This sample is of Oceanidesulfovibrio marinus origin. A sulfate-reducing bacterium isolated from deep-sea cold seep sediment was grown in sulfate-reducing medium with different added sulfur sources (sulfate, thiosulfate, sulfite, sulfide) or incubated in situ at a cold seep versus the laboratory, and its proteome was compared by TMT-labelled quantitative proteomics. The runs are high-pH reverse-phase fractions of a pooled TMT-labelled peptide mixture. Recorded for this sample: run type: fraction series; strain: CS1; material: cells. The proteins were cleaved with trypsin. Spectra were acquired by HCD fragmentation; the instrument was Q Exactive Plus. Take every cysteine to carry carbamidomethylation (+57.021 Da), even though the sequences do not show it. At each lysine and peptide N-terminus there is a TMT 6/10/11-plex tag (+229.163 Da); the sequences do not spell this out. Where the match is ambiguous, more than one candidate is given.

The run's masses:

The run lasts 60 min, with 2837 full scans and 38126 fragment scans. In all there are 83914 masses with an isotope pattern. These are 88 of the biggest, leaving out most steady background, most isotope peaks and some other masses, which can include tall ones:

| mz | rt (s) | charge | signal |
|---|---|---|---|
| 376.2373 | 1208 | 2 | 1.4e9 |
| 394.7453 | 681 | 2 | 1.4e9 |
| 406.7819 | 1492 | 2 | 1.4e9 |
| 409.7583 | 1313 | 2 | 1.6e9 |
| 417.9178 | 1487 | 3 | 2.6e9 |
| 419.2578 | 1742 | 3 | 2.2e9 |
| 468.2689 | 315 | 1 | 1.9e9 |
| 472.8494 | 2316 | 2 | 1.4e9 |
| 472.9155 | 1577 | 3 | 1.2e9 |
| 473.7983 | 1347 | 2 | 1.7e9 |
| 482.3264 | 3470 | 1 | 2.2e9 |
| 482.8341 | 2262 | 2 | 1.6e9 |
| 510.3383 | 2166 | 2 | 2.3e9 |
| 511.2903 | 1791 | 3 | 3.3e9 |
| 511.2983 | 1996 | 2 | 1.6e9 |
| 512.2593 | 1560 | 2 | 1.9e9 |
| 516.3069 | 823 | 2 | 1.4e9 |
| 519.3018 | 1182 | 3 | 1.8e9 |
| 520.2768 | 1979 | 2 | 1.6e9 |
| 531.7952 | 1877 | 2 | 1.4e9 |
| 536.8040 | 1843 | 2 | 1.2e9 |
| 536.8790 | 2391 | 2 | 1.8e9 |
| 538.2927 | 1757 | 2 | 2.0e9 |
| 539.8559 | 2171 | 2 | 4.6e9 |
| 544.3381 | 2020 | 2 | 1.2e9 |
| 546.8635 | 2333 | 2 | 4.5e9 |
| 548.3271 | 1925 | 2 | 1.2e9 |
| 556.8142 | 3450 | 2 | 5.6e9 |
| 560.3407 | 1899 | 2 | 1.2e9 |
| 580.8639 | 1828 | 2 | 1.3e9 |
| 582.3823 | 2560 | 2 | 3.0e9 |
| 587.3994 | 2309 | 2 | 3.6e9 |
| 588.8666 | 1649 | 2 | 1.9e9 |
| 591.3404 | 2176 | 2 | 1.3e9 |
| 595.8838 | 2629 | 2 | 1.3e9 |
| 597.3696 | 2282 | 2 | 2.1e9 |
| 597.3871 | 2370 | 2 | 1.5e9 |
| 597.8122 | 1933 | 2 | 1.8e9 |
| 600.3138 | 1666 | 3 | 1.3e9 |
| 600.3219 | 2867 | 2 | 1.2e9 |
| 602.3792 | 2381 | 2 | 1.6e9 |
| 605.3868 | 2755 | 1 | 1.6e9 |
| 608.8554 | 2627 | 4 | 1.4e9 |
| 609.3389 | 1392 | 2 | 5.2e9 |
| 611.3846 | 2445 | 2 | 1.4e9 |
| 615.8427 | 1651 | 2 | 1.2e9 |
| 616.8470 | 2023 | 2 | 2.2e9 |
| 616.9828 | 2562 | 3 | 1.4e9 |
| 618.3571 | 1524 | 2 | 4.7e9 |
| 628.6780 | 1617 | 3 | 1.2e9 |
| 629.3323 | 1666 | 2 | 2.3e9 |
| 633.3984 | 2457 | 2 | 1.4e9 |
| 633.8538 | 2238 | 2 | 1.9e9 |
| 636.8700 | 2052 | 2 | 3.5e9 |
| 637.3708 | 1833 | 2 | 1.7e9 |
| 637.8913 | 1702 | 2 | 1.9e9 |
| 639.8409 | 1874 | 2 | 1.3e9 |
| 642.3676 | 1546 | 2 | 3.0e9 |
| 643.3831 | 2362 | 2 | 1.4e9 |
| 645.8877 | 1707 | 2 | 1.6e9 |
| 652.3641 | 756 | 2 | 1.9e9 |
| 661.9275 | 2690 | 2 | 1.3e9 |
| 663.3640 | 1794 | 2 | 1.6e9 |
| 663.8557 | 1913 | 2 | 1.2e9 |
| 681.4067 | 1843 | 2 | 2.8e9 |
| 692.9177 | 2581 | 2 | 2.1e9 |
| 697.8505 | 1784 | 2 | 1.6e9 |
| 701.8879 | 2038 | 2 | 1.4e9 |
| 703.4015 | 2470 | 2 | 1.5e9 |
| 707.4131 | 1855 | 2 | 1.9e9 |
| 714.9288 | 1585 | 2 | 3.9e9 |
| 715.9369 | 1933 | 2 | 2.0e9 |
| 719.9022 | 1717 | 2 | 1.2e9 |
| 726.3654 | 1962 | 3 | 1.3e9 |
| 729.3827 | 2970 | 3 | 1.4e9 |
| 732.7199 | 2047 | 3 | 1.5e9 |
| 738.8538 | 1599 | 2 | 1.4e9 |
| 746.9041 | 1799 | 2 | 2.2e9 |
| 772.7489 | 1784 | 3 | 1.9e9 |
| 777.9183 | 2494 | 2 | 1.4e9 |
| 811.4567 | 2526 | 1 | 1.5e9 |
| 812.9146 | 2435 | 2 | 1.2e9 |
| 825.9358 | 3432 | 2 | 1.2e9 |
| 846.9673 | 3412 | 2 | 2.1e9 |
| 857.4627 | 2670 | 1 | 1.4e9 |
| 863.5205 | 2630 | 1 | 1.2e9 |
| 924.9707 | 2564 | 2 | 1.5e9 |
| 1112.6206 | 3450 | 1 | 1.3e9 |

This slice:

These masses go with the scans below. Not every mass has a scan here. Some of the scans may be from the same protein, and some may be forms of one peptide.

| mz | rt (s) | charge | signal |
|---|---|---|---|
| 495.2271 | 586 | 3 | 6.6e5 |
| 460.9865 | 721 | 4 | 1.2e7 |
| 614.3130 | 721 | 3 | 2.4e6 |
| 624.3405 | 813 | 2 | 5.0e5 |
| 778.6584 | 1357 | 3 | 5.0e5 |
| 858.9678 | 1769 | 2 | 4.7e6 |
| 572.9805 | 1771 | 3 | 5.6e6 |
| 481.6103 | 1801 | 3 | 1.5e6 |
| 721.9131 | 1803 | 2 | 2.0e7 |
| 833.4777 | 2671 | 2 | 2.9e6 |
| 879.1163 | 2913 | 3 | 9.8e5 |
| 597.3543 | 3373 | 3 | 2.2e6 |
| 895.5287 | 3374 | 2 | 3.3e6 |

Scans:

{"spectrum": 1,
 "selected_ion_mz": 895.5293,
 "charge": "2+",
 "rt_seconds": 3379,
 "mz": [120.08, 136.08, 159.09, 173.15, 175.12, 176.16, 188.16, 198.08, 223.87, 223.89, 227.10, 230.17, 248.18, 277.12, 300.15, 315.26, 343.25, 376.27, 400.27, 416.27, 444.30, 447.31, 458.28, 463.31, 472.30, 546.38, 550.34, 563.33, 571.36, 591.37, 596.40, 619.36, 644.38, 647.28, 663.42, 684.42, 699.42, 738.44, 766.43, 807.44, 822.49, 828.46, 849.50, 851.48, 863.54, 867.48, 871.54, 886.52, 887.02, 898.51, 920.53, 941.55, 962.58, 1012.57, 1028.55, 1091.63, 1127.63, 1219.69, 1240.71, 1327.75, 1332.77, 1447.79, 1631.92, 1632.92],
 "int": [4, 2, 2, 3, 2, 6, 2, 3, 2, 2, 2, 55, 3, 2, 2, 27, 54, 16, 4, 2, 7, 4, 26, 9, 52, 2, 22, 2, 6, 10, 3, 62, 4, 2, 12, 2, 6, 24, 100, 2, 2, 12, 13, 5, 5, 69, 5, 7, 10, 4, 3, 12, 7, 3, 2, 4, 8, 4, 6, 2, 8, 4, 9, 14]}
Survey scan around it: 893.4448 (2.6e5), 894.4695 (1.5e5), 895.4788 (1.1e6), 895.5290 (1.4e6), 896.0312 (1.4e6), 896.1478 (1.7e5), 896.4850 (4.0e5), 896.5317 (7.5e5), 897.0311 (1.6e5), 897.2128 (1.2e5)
Match: IDLQELWISSK (confidence 0.99)
Source protein: 4Fe-4S dicluster domain-containing protein (E8L03_18765, A0ABX6NJR6)
Ion assignments:
376.27  y1
463.31  y2
550.34  y3
663.42  y4
849.50  y5
962.58  y6
1091.63  y7
1219.69  y8
1332.77  y9
1447.79  y10
343.25  b1
458.28  b2
571.36  b3
699.42  b4
828.46  b5
941.55  b6
1127.63  b7
1240.71  b8
1327.75  b9
315.26  a1
886.52  precursor-H2O++
887.02  precursor-NH3++
159.09  imm. W
230.17  intact tag

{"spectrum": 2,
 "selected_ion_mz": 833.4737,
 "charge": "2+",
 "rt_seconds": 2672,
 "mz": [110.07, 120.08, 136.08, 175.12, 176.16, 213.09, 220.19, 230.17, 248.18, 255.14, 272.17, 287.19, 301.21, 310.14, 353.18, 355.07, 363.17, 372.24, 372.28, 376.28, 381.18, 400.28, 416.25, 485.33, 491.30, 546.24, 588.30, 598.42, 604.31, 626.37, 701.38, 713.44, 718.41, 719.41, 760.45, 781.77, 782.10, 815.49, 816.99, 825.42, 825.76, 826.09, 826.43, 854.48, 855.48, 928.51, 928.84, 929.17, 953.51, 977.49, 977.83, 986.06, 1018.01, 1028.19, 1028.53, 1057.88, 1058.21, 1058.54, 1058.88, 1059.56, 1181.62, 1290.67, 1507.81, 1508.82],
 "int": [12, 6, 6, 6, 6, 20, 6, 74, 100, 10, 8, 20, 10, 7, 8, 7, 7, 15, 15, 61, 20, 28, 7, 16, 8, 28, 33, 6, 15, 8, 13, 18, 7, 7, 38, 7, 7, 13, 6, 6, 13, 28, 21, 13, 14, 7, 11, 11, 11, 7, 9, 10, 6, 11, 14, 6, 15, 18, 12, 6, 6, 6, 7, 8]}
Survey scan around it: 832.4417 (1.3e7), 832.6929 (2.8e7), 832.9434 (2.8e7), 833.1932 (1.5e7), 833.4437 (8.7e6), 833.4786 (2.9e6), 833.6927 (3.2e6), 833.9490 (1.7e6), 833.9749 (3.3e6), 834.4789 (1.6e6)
Match: AAILDAYVEDK (confidence 0.90)
Source protein: Class I SAM-dependent methyltransferase (E8L03_19635, A0ABX6NLR6)
Ion assignments:
376.28  y1
491.30  y2
719.41  y4
953.51  y6
1181.62  y8
301.21  b1
372.24  b2
485.33  b3
598.42  b4
713.44  b5
1290.67  b10
136.08  imm. Y
230.17  intact tag

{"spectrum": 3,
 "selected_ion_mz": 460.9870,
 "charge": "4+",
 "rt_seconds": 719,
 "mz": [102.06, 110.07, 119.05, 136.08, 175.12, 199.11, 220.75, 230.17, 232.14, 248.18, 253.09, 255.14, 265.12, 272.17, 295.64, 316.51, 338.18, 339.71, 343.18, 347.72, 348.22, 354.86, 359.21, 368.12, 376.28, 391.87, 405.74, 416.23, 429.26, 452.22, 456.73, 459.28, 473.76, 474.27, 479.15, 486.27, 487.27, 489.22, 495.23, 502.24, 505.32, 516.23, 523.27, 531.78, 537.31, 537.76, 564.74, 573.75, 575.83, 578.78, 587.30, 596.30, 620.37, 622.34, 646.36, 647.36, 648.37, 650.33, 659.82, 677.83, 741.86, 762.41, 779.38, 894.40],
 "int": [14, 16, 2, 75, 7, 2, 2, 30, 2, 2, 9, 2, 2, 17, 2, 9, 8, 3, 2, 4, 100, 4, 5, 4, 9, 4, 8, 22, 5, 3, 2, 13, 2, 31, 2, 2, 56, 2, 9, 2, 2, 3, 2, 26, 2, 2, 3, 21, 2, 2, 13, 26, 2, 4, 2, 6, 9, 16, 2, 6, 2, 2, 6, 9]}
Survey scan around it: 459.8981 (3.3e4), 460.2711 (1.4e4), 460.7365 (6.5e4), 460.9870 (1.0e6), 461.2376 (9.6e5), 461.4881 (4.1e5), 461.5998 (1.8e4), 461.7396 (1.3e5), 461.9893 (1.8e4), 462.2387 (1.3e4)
Match: EGAYEDHDYRK (confidence 0.99)
Source protein: Class I SAM-dependent methyltransferase (E8L03_19635, A0ABX6NLR6)
Ion assignments:
376.28  y1
348.22  y3++
405.74  y4++
474.27  y5++
316.51  y5+++
531.78  y6++
354.86  y6+++
596.30  y7++
677.83  y8++
452.22  y8+++
741.86  y10++
359.21  b1
416.23  b2
487.27  b3
650.33  b4
779.38  b5
894.40  b6
516.23  b7++
573.75  b8++
489.22  b10+++
339.71  y3-NH3++
523.27  y6-NH3++
587.30  y7-H2O++
564.74  b8-H2O++
459.28  a3
622.34  a4
456.73  precursor-NH3++++
253.09  internal-DH
368.12  internal-DHD
102.06  imm. E
110.07  imm. H
136.08  imm. Y
230.17  intact tag

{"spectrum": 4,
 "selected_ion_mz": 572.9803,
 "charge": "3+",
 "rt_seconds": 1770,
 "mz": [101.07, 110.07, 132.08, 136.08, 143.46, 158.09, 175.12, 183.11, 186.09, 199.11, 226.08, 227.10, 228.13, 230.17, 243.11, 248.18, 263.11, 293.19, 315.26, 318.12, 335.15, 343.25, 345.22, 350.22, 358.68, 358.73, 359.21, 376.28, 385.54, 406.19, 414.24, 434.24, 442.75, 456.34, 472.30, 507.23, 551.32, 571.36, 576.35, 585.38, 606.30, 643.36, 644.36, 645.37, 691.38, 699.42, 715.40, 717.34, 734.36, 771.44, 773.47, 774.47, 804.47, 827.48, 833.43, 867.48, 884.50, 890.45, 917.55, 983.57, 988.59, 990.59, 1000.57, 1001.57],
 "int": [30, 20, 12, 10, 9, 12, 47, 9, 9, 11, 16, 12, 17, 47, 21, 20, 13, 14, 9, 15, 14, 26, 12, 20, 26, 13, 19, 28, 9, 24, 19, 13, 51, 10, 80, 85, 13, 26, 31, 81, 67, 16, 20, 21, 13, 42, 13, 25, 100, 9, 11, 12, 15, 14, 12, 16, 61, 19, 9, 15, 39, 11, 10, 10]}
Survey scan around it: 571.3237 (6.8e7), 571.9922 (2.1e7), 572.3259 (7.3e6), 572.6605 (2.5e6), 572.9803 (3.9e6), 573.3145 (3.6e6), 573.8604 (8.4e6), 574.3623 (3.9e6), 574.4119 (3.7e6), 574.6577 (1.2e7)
Match: ELINQGVQVTACR (confidence 0.99)
Source protein: DsrE family protein (DQK91_17405, A0A6P1ZGF1)
Ion assignments:
175.12  y1
335.15  y2
406.19  y3
507.23  y4
606.30  y5
734.36  y6
833.43  y7
890.45  y8
359.21  b1
472.30  b2
585.38  b3
699.42  b4
827.48  b5
884.50  b6
983.57  b7
158.09  y1-NH3
318.12  y2-NH3
717.34  y6-NH3
358.68  y6-H2O++
867.48  b6-NH3
186.09  internal-QG
228.13  internal-IN
243.11  internal-NQ
101.07  imm. Q
230.17  intact tag

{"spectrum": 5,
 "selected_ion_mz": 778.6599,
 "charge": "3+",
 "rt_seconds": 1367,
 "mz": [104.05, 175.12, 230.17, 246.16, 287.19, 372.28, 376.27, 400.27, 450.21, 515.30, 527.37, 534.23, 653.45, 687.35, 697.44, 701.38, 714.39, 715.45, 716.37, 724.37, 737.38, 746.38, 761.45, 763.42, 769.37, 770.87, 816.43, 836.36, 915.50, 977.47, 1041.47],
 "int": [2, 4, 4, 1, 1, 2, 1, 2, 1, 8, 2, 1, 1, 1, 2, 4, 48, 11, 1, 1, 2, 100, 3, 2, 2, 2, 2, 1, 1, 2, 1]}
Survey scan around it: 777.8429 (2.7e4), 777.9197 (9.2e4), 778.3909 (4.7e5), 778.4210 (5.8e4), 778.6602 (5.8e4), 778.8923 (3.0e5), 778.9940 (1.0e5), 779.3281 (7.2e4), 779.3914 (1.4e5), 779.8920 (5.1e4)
Match: unidentified

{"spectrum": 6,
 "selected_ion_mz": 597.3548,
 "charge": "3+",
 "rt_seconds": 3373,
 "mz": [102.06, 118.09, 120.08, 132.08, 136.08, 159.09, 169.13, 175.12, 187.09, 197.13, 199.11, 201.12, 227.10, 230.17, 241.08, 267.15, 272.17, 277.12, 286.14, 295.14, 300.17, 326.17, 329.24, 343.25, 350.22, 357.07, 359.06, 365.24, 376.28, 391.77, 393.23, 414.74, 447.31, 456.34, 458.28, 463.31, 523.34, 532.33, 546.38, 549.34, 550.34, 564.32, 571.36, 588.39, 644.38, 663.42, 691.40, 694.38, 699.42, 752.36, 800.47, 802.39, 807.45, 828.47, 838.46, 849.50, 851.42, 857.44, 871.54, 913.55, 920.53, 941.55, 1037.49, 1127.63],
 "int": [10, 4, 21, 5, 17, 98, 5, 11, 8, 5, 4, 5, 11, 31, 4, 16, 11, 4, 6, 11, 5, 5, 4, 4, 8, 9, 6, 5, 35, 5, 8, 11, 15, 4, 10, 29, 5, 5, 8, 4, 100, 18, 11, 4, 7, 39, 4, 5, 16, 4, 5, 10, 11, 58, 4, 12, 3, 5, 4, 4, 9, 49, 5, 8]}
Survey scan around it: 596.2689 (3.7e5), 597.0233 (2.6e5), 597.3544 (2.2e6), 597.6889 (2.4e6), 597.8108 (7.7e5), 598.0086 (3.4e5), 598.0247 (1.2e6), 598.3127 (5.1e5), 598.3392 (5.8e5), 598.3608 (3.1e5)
The same neutral mass as scan 1, at another charge and at about the same time. The peaks in common include that scan's b5, b6, b7, y1, y2, y3, y4 and y5.
Match: IDLQELWISSK (confidence 0.99)
Source protein: 4Fe-4S dicluster domain-containing protein (E8L03_18765, A0ABX6NJR6)
Ion assignments:
376.28  y1
463.31  y2
550.34  y3
663.42  y4
849.50  y5
343.25  b1
458.28  b2
571.36  b3
699.42  b4
828.47  b5
941.55  b6
1127.63  b7
532.33  y3-H2O
800.47  a5
913.55  a6
201.12  internal-IS
272.17  internal-LW-CO
300.17  internal-LW
102.06  imm. E
159.09  imm. W
230.17  intact tag

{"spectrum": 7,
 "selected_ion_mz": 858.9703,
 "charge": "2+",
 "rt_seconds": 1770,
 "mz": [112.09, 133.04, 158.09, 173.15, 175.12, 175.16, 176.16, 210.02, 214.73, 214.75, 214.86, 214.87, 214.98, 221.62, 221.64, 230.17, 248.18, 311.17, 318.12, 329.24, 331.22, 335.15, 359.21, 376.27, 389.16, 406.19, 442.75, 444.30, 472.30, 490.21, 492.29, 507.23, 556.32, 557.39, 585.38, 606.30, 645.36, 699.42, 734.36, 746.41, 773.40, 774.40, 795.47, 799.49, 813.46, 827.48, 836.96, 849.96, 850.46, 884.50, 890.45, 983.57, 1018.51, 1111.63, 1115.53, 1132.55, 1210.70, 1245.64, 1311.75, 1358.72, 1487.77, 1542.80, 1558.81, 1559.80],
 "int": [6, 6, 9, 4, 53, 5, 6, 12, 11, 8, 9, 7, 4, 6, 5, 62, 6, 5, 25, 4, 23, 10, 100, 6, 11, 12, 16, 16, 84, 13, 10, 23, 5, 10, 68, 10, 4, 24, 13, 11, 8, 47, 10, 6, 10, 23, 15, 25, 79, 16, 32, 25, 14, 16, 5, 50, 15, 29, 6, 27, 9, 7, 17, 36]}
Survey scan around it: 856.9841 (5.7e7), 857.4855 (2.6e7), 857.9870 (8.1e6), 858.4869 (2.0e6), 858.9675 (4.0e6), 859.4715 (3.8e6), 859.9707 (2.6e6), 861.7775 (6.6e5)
Same neutral mass as scan 4, at another charge and at about the same time. Shared peaks include that scan's b7, y1, y2, y3, y4, y5, y6 and y8.
Match: ELINQGVQVTACR (confidence 0.99)
Source protein: DsrE family protein (DQK91_17405, A0A6P1ZGF1)
Ion assignments:
175.12  y1
335.15  y2
406.19  y3
507.23  y4
606.30  y5
734.36  y6
890.45  y8
1018.51  y9
1132.55  y10
1245.64  y11
1358.72  y12
359.21  b1
472.30  b2
585.38  b3
699.42  b4
827.48  b5
884.50  b6
983.57  b7
1111.63  b8
1210.70  b9
1311.75  b10
1542.80  b12
158.09  y1-NH3
318.12  y2-NH3
389.16  y3-NH3
490.21  y4-NH3
1115.53  y10-NH3
331.22  a1
444.30  a2
557.39  a3
799.49  a5
849.96  precursor-H2O++
850.46  precursor-NH3++
112.09  imm. R-NH3
133.04  imm. C(cam)
230.17  intact tag

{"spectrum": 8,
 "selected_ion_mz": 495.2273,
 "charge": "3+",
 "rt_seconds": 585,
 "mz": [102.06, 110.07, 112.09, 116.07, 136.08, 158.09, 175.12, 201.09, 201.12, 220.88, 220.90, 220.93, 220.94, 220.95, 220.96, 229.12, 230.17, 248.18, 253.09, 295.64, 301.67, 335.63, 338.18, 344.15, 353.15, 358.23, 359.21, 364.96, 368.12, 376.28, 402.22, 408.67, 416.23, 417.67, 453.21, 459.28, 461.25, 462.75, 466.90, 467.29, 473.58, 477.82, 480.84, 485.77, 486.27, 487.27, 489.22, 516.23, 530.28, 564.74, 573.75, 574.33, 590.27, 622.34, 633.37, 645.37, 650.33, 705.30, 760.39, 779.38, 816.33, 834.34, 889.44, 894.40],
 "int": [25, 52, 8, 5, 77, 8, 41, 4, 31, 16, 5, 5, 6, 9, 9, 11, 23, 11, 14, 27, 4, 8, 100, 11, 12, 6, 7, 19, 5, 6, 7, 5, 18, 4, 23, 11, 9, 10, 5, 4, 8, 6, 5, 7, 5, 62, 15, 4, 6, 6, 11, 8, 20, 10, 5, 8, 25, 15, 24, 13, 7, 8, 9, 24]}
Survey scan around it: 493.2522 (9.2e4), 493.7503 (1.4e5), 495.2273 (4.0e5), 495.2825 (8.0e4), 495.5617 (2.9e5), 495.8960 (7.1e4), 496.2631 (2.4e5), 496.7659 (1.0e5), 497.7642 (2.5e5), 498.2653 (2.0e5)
Relative to scan 3, this peptide measures about 357.26 Da lighter. The peaks in common include that scan's b1, b2, b3, b4, b5, b6, b7++ and b8++. Shifted by that mass, divided by the ion's charge: scan 3's y5++ to 295.64 (y4++ here), y6++ to 353.15 (y5++ here), y7++ to 417.67 (y6++ here).
Match: EGAYEDHDYR (confidence 0.99)
Source protein: Class I SAM-dependent methyltransferase (E8L03_19635, A0ABX6NLR6)
Ion assignments:
175.12  y1
338.18  y2
453.21  y3
590.27  y4
295.64  y4++
705.30  y5
353.15  y5++
834.34  y6
417.67  y6++
359.21  b1
416.23  b2
487.27  b3
650.33  b4
779.38  b5
894.40  b6
516.23  b7++
573.75  b8++
158.09  y1-NH3
344.15  y5-H2O++
816.33  y6-H2O
408.67  y6-H2O++
564.74  b8-H2O++
459.28  a3
622.34  a4
489.22  precursor-H2O+++
253.09  internal-DH
368.12  internal-DHD
102.06  imm. E
110.07  imm. H
112.09  imm. R-NH3
136.08  imm. Y
230.17  intact tag

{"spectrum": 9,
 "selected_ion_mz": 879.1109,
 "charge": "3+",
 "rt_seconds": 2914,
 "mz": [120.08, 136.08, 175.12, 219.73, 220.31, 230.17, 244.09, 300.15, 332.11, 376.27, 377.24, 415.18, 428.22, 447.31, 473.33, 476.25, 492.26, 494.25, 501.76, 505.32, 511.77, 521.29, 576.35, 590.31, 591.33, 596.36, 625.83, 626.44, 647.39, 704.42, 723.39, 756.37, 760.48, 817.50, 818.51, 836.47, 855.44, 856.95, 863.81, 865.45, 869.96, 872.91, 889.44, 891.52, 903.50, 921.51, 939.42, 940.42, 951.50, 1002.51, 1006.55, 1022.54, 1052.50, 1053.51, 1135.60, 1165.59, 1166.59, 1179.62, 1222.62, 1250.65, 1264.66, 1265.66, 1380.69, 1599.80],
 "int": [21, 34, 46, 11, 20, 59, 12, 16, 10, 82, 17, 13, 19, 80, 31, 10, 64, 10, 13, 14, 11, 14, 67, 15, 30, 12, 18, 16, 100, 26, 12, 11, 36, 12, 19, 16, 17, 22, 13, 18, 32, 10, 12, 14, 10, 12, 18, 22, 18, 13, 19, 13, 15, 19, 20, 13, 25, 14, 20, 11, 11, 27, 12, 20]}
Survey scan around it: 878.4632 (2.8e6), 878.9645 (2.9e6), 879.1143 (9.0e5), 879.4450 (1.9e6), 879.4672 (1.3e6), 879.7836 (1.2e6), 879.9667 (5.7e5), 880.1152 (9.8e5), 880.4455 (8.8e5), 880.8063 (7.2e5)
Match: AGYTTIDALDYSEDMLAEAK (confidence 0.99)
Source protein: Class I SAM-dependent methyltransferase (E8L03_19635, A0ABX6NLR6)
Ion assignments:
376.27  y1
447.31  y2
576.35  y3
647.39  y4
760.48  y5
891.52  y6
1006.55  y7
1222.62  y9
521.29  b3
723.39  b5
836.47  b6
951.50  b7
1022.54  b8
1250.65  b10
300.15  internal-IDA
332.11  internal-SED
415.18  internal-DALD
136.08  imm. Y
230.17  intact tag
Likely also present: FDVIIGGMSTTTER [z=2] - y1 175.12, b2 492.26, b3 591.33, b4 704.42, b5 817.50, y9 939.42, y10 1052.50, y11 1165.59, y12 1264.66

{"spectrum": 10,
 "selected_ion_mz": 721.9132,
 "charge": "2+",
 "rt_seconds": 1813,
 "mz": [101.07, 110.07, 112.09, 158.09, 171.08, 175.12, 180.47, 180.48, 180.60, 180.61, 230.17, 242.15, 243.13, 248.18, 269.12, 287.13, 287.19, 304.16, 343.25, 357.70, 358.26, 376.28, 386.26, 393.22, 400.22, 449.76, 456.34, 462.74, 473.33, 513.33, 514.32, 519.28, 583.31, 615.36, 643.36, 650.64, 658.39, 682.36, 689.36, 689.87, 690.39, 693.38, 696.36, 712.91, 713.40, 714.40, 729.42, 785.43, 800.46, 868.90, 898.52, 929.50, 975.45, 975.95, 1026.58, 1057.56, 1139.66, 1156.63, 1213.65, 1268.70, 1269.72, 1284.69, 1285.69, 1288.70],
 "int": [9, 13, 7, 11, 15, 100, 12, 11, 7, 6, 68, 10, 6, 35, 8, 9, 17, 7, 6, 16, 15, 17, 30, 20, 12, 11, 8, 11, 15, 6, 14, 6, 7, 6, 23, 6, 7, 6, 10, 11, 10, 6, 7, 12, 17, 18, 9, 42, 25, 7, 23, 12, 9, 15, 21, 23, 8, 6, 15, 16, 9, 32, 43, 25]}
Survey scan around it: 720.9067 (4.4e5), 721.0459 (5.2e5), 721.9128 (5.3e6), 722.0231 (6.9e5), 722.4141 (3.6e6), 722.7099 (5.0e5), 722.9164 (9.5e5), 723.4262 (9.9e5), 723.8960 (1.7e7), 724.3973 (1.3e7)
Match: GVQEAALQLER (confidence 0.99)
Source protein: Hpt domain-containing protein (DQK91_12775, A0A6P1ZEV8)
Ion assignments:
175.12  y1
304.16  y2
658.39  y5
729.42  y6
800.46  y7
929.50  y8
1057.56  y9
1156.63  y10
287.19  b1
386.26  b2
514.32  b3
643.36  b4
714.40  b5
785.43  b6
898.52  b7
1026.58  b8
1139.66  b9
1268.70  b10
158.09  y1-NH3
287.13  y2-NH3
400.22  y3-NH3
358.26  a2
615.36  a4
712.91  precursor-H2O++
713.40  precursor-NH3++
242.15  internal-LQ
243.13  internal-LE
101.07  imm. Q
112.09  imm. R-NH3
230.17  intact tag

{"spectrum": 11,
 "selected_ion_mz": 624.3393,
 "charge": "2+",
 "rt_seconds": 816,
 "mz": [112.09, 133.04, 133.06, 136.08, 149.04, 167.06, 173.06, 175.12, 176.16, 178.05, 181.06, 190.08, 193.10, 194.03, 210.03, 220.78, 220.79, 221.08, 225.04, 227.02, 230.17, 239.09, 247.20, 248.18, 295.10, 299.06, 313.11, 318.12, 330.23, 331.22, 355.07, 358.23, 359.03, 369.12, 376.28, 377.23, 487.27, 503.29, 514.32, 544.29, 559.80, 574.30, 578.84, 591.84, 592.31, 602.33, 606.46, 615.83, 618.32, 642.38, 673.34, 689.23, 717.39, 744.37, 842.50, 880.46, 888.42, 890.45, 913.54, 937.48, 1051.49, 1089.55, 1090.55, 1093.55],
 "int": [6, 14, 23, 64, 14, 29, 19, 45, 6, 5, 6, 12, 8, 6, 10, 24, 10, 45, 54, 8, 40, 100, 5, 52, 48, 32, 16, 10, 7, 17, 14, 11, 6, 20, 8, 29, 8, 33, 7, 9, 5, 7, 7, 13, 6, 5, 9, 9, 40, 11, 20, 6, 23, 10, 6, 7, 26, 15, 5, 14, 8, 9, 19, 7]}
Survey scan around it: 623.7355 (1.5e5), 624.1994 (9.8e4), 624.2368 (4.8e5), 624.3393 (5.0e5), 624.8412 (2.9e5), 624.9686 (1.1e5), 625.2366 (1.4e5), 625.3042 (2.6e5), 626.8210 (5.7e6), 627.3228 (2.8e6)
Relative to scan 4, this peptide measures about 469.26 Da lighter. The peaks in common include that scan's y1 and y8. Shifted by that mass: that scan's b5 to 358.23 (b1 here), b7 to 514.32 (b3 here).
Match: QGVQVTACR (confidence 0.80)
Source protein: DsrE family protein (DQK91_17405, A0A6P1ZGF1), if the peptide is right
Ion assignments:
175.12  y1
890.45  y8
358.23  b1
514.32  b3
642.38  b4
842.50  b6
913.54  b7
318.12  y2-NH3
330.23  a1
615.83  precursor-NH3++
112.09  imm. R-NH3
133.04  imm. C(cam)
230.17  intact tag

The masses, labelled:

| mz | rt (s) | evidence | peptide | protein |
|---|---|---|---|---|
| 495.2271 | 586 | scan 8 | EGAYEDHDYR | Class I SAM-dependent methyltransferase (A0ABX6NLR6) |
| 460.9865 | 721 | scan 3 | EGAYEDHDYRK | Class I SAM-dependent methyltransferase (A0ABX6NLR6) |
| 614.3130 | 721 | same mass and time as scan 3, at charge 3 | EGAYEDHDYRK | Class I SAM-dependent methyltransferase (A0ABX6NLR6) |
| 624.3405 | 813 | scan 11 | QGVQVTACR (uncertain) | DsrE family protein (A0A6P1ZGF1), if the peptide is right |
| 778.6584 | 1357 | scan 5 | not assigned | - |
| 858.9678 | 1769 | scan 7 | ELINQGVQVTACR | DsrE family protein (A0A6P1ZGF1) |
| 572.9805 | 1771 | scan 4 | ELINQGVQVTACR | DsrE family protein (A0A6P1ZGF1) |
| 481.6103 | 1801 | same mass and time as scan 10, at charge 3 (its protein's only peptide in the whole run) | GVQEAALQLER | Hpt domain-containing protein (A0A6P1ZEV8) (rests on one peptide) |
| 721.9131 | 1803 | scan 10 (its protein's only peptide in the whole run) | GVQEAALQLER | Hpt domain-containing protein (A0A6P1ZEV8) (rests on one peptide) |
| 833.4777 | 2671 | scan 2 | AAILDAYVEDK | Class I SAM-dependent methyltransferase (A0ABX6NLR6) |
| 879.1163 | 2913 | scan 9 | AGYTTIDALDYSEDMLAEAK | Class I SAM-dependent methyltransferase (A0ABX6NLR6) |
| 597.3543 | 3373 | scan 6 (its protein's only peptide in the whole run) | IDLQELWISSK | 4Fe-4S dicluster domain-containing protein (A0ABX6NJR6) (rests on one peptide) |
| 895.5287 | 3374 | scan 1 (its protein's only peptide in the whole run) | IDLQELWISSK | 4Fe-4S dicluster domain-containing protein (A0ABX6NJR6) (rests on one peptide) |

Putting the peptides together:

- Scans 2, 3, 8 and 9: 4 peptides of Class I SAM-dependent methyltransferase (E8L03_19635, A0ABX6NLR6). These scans cover residues 45-55, 76-95 and 157-167 of its 205 residues.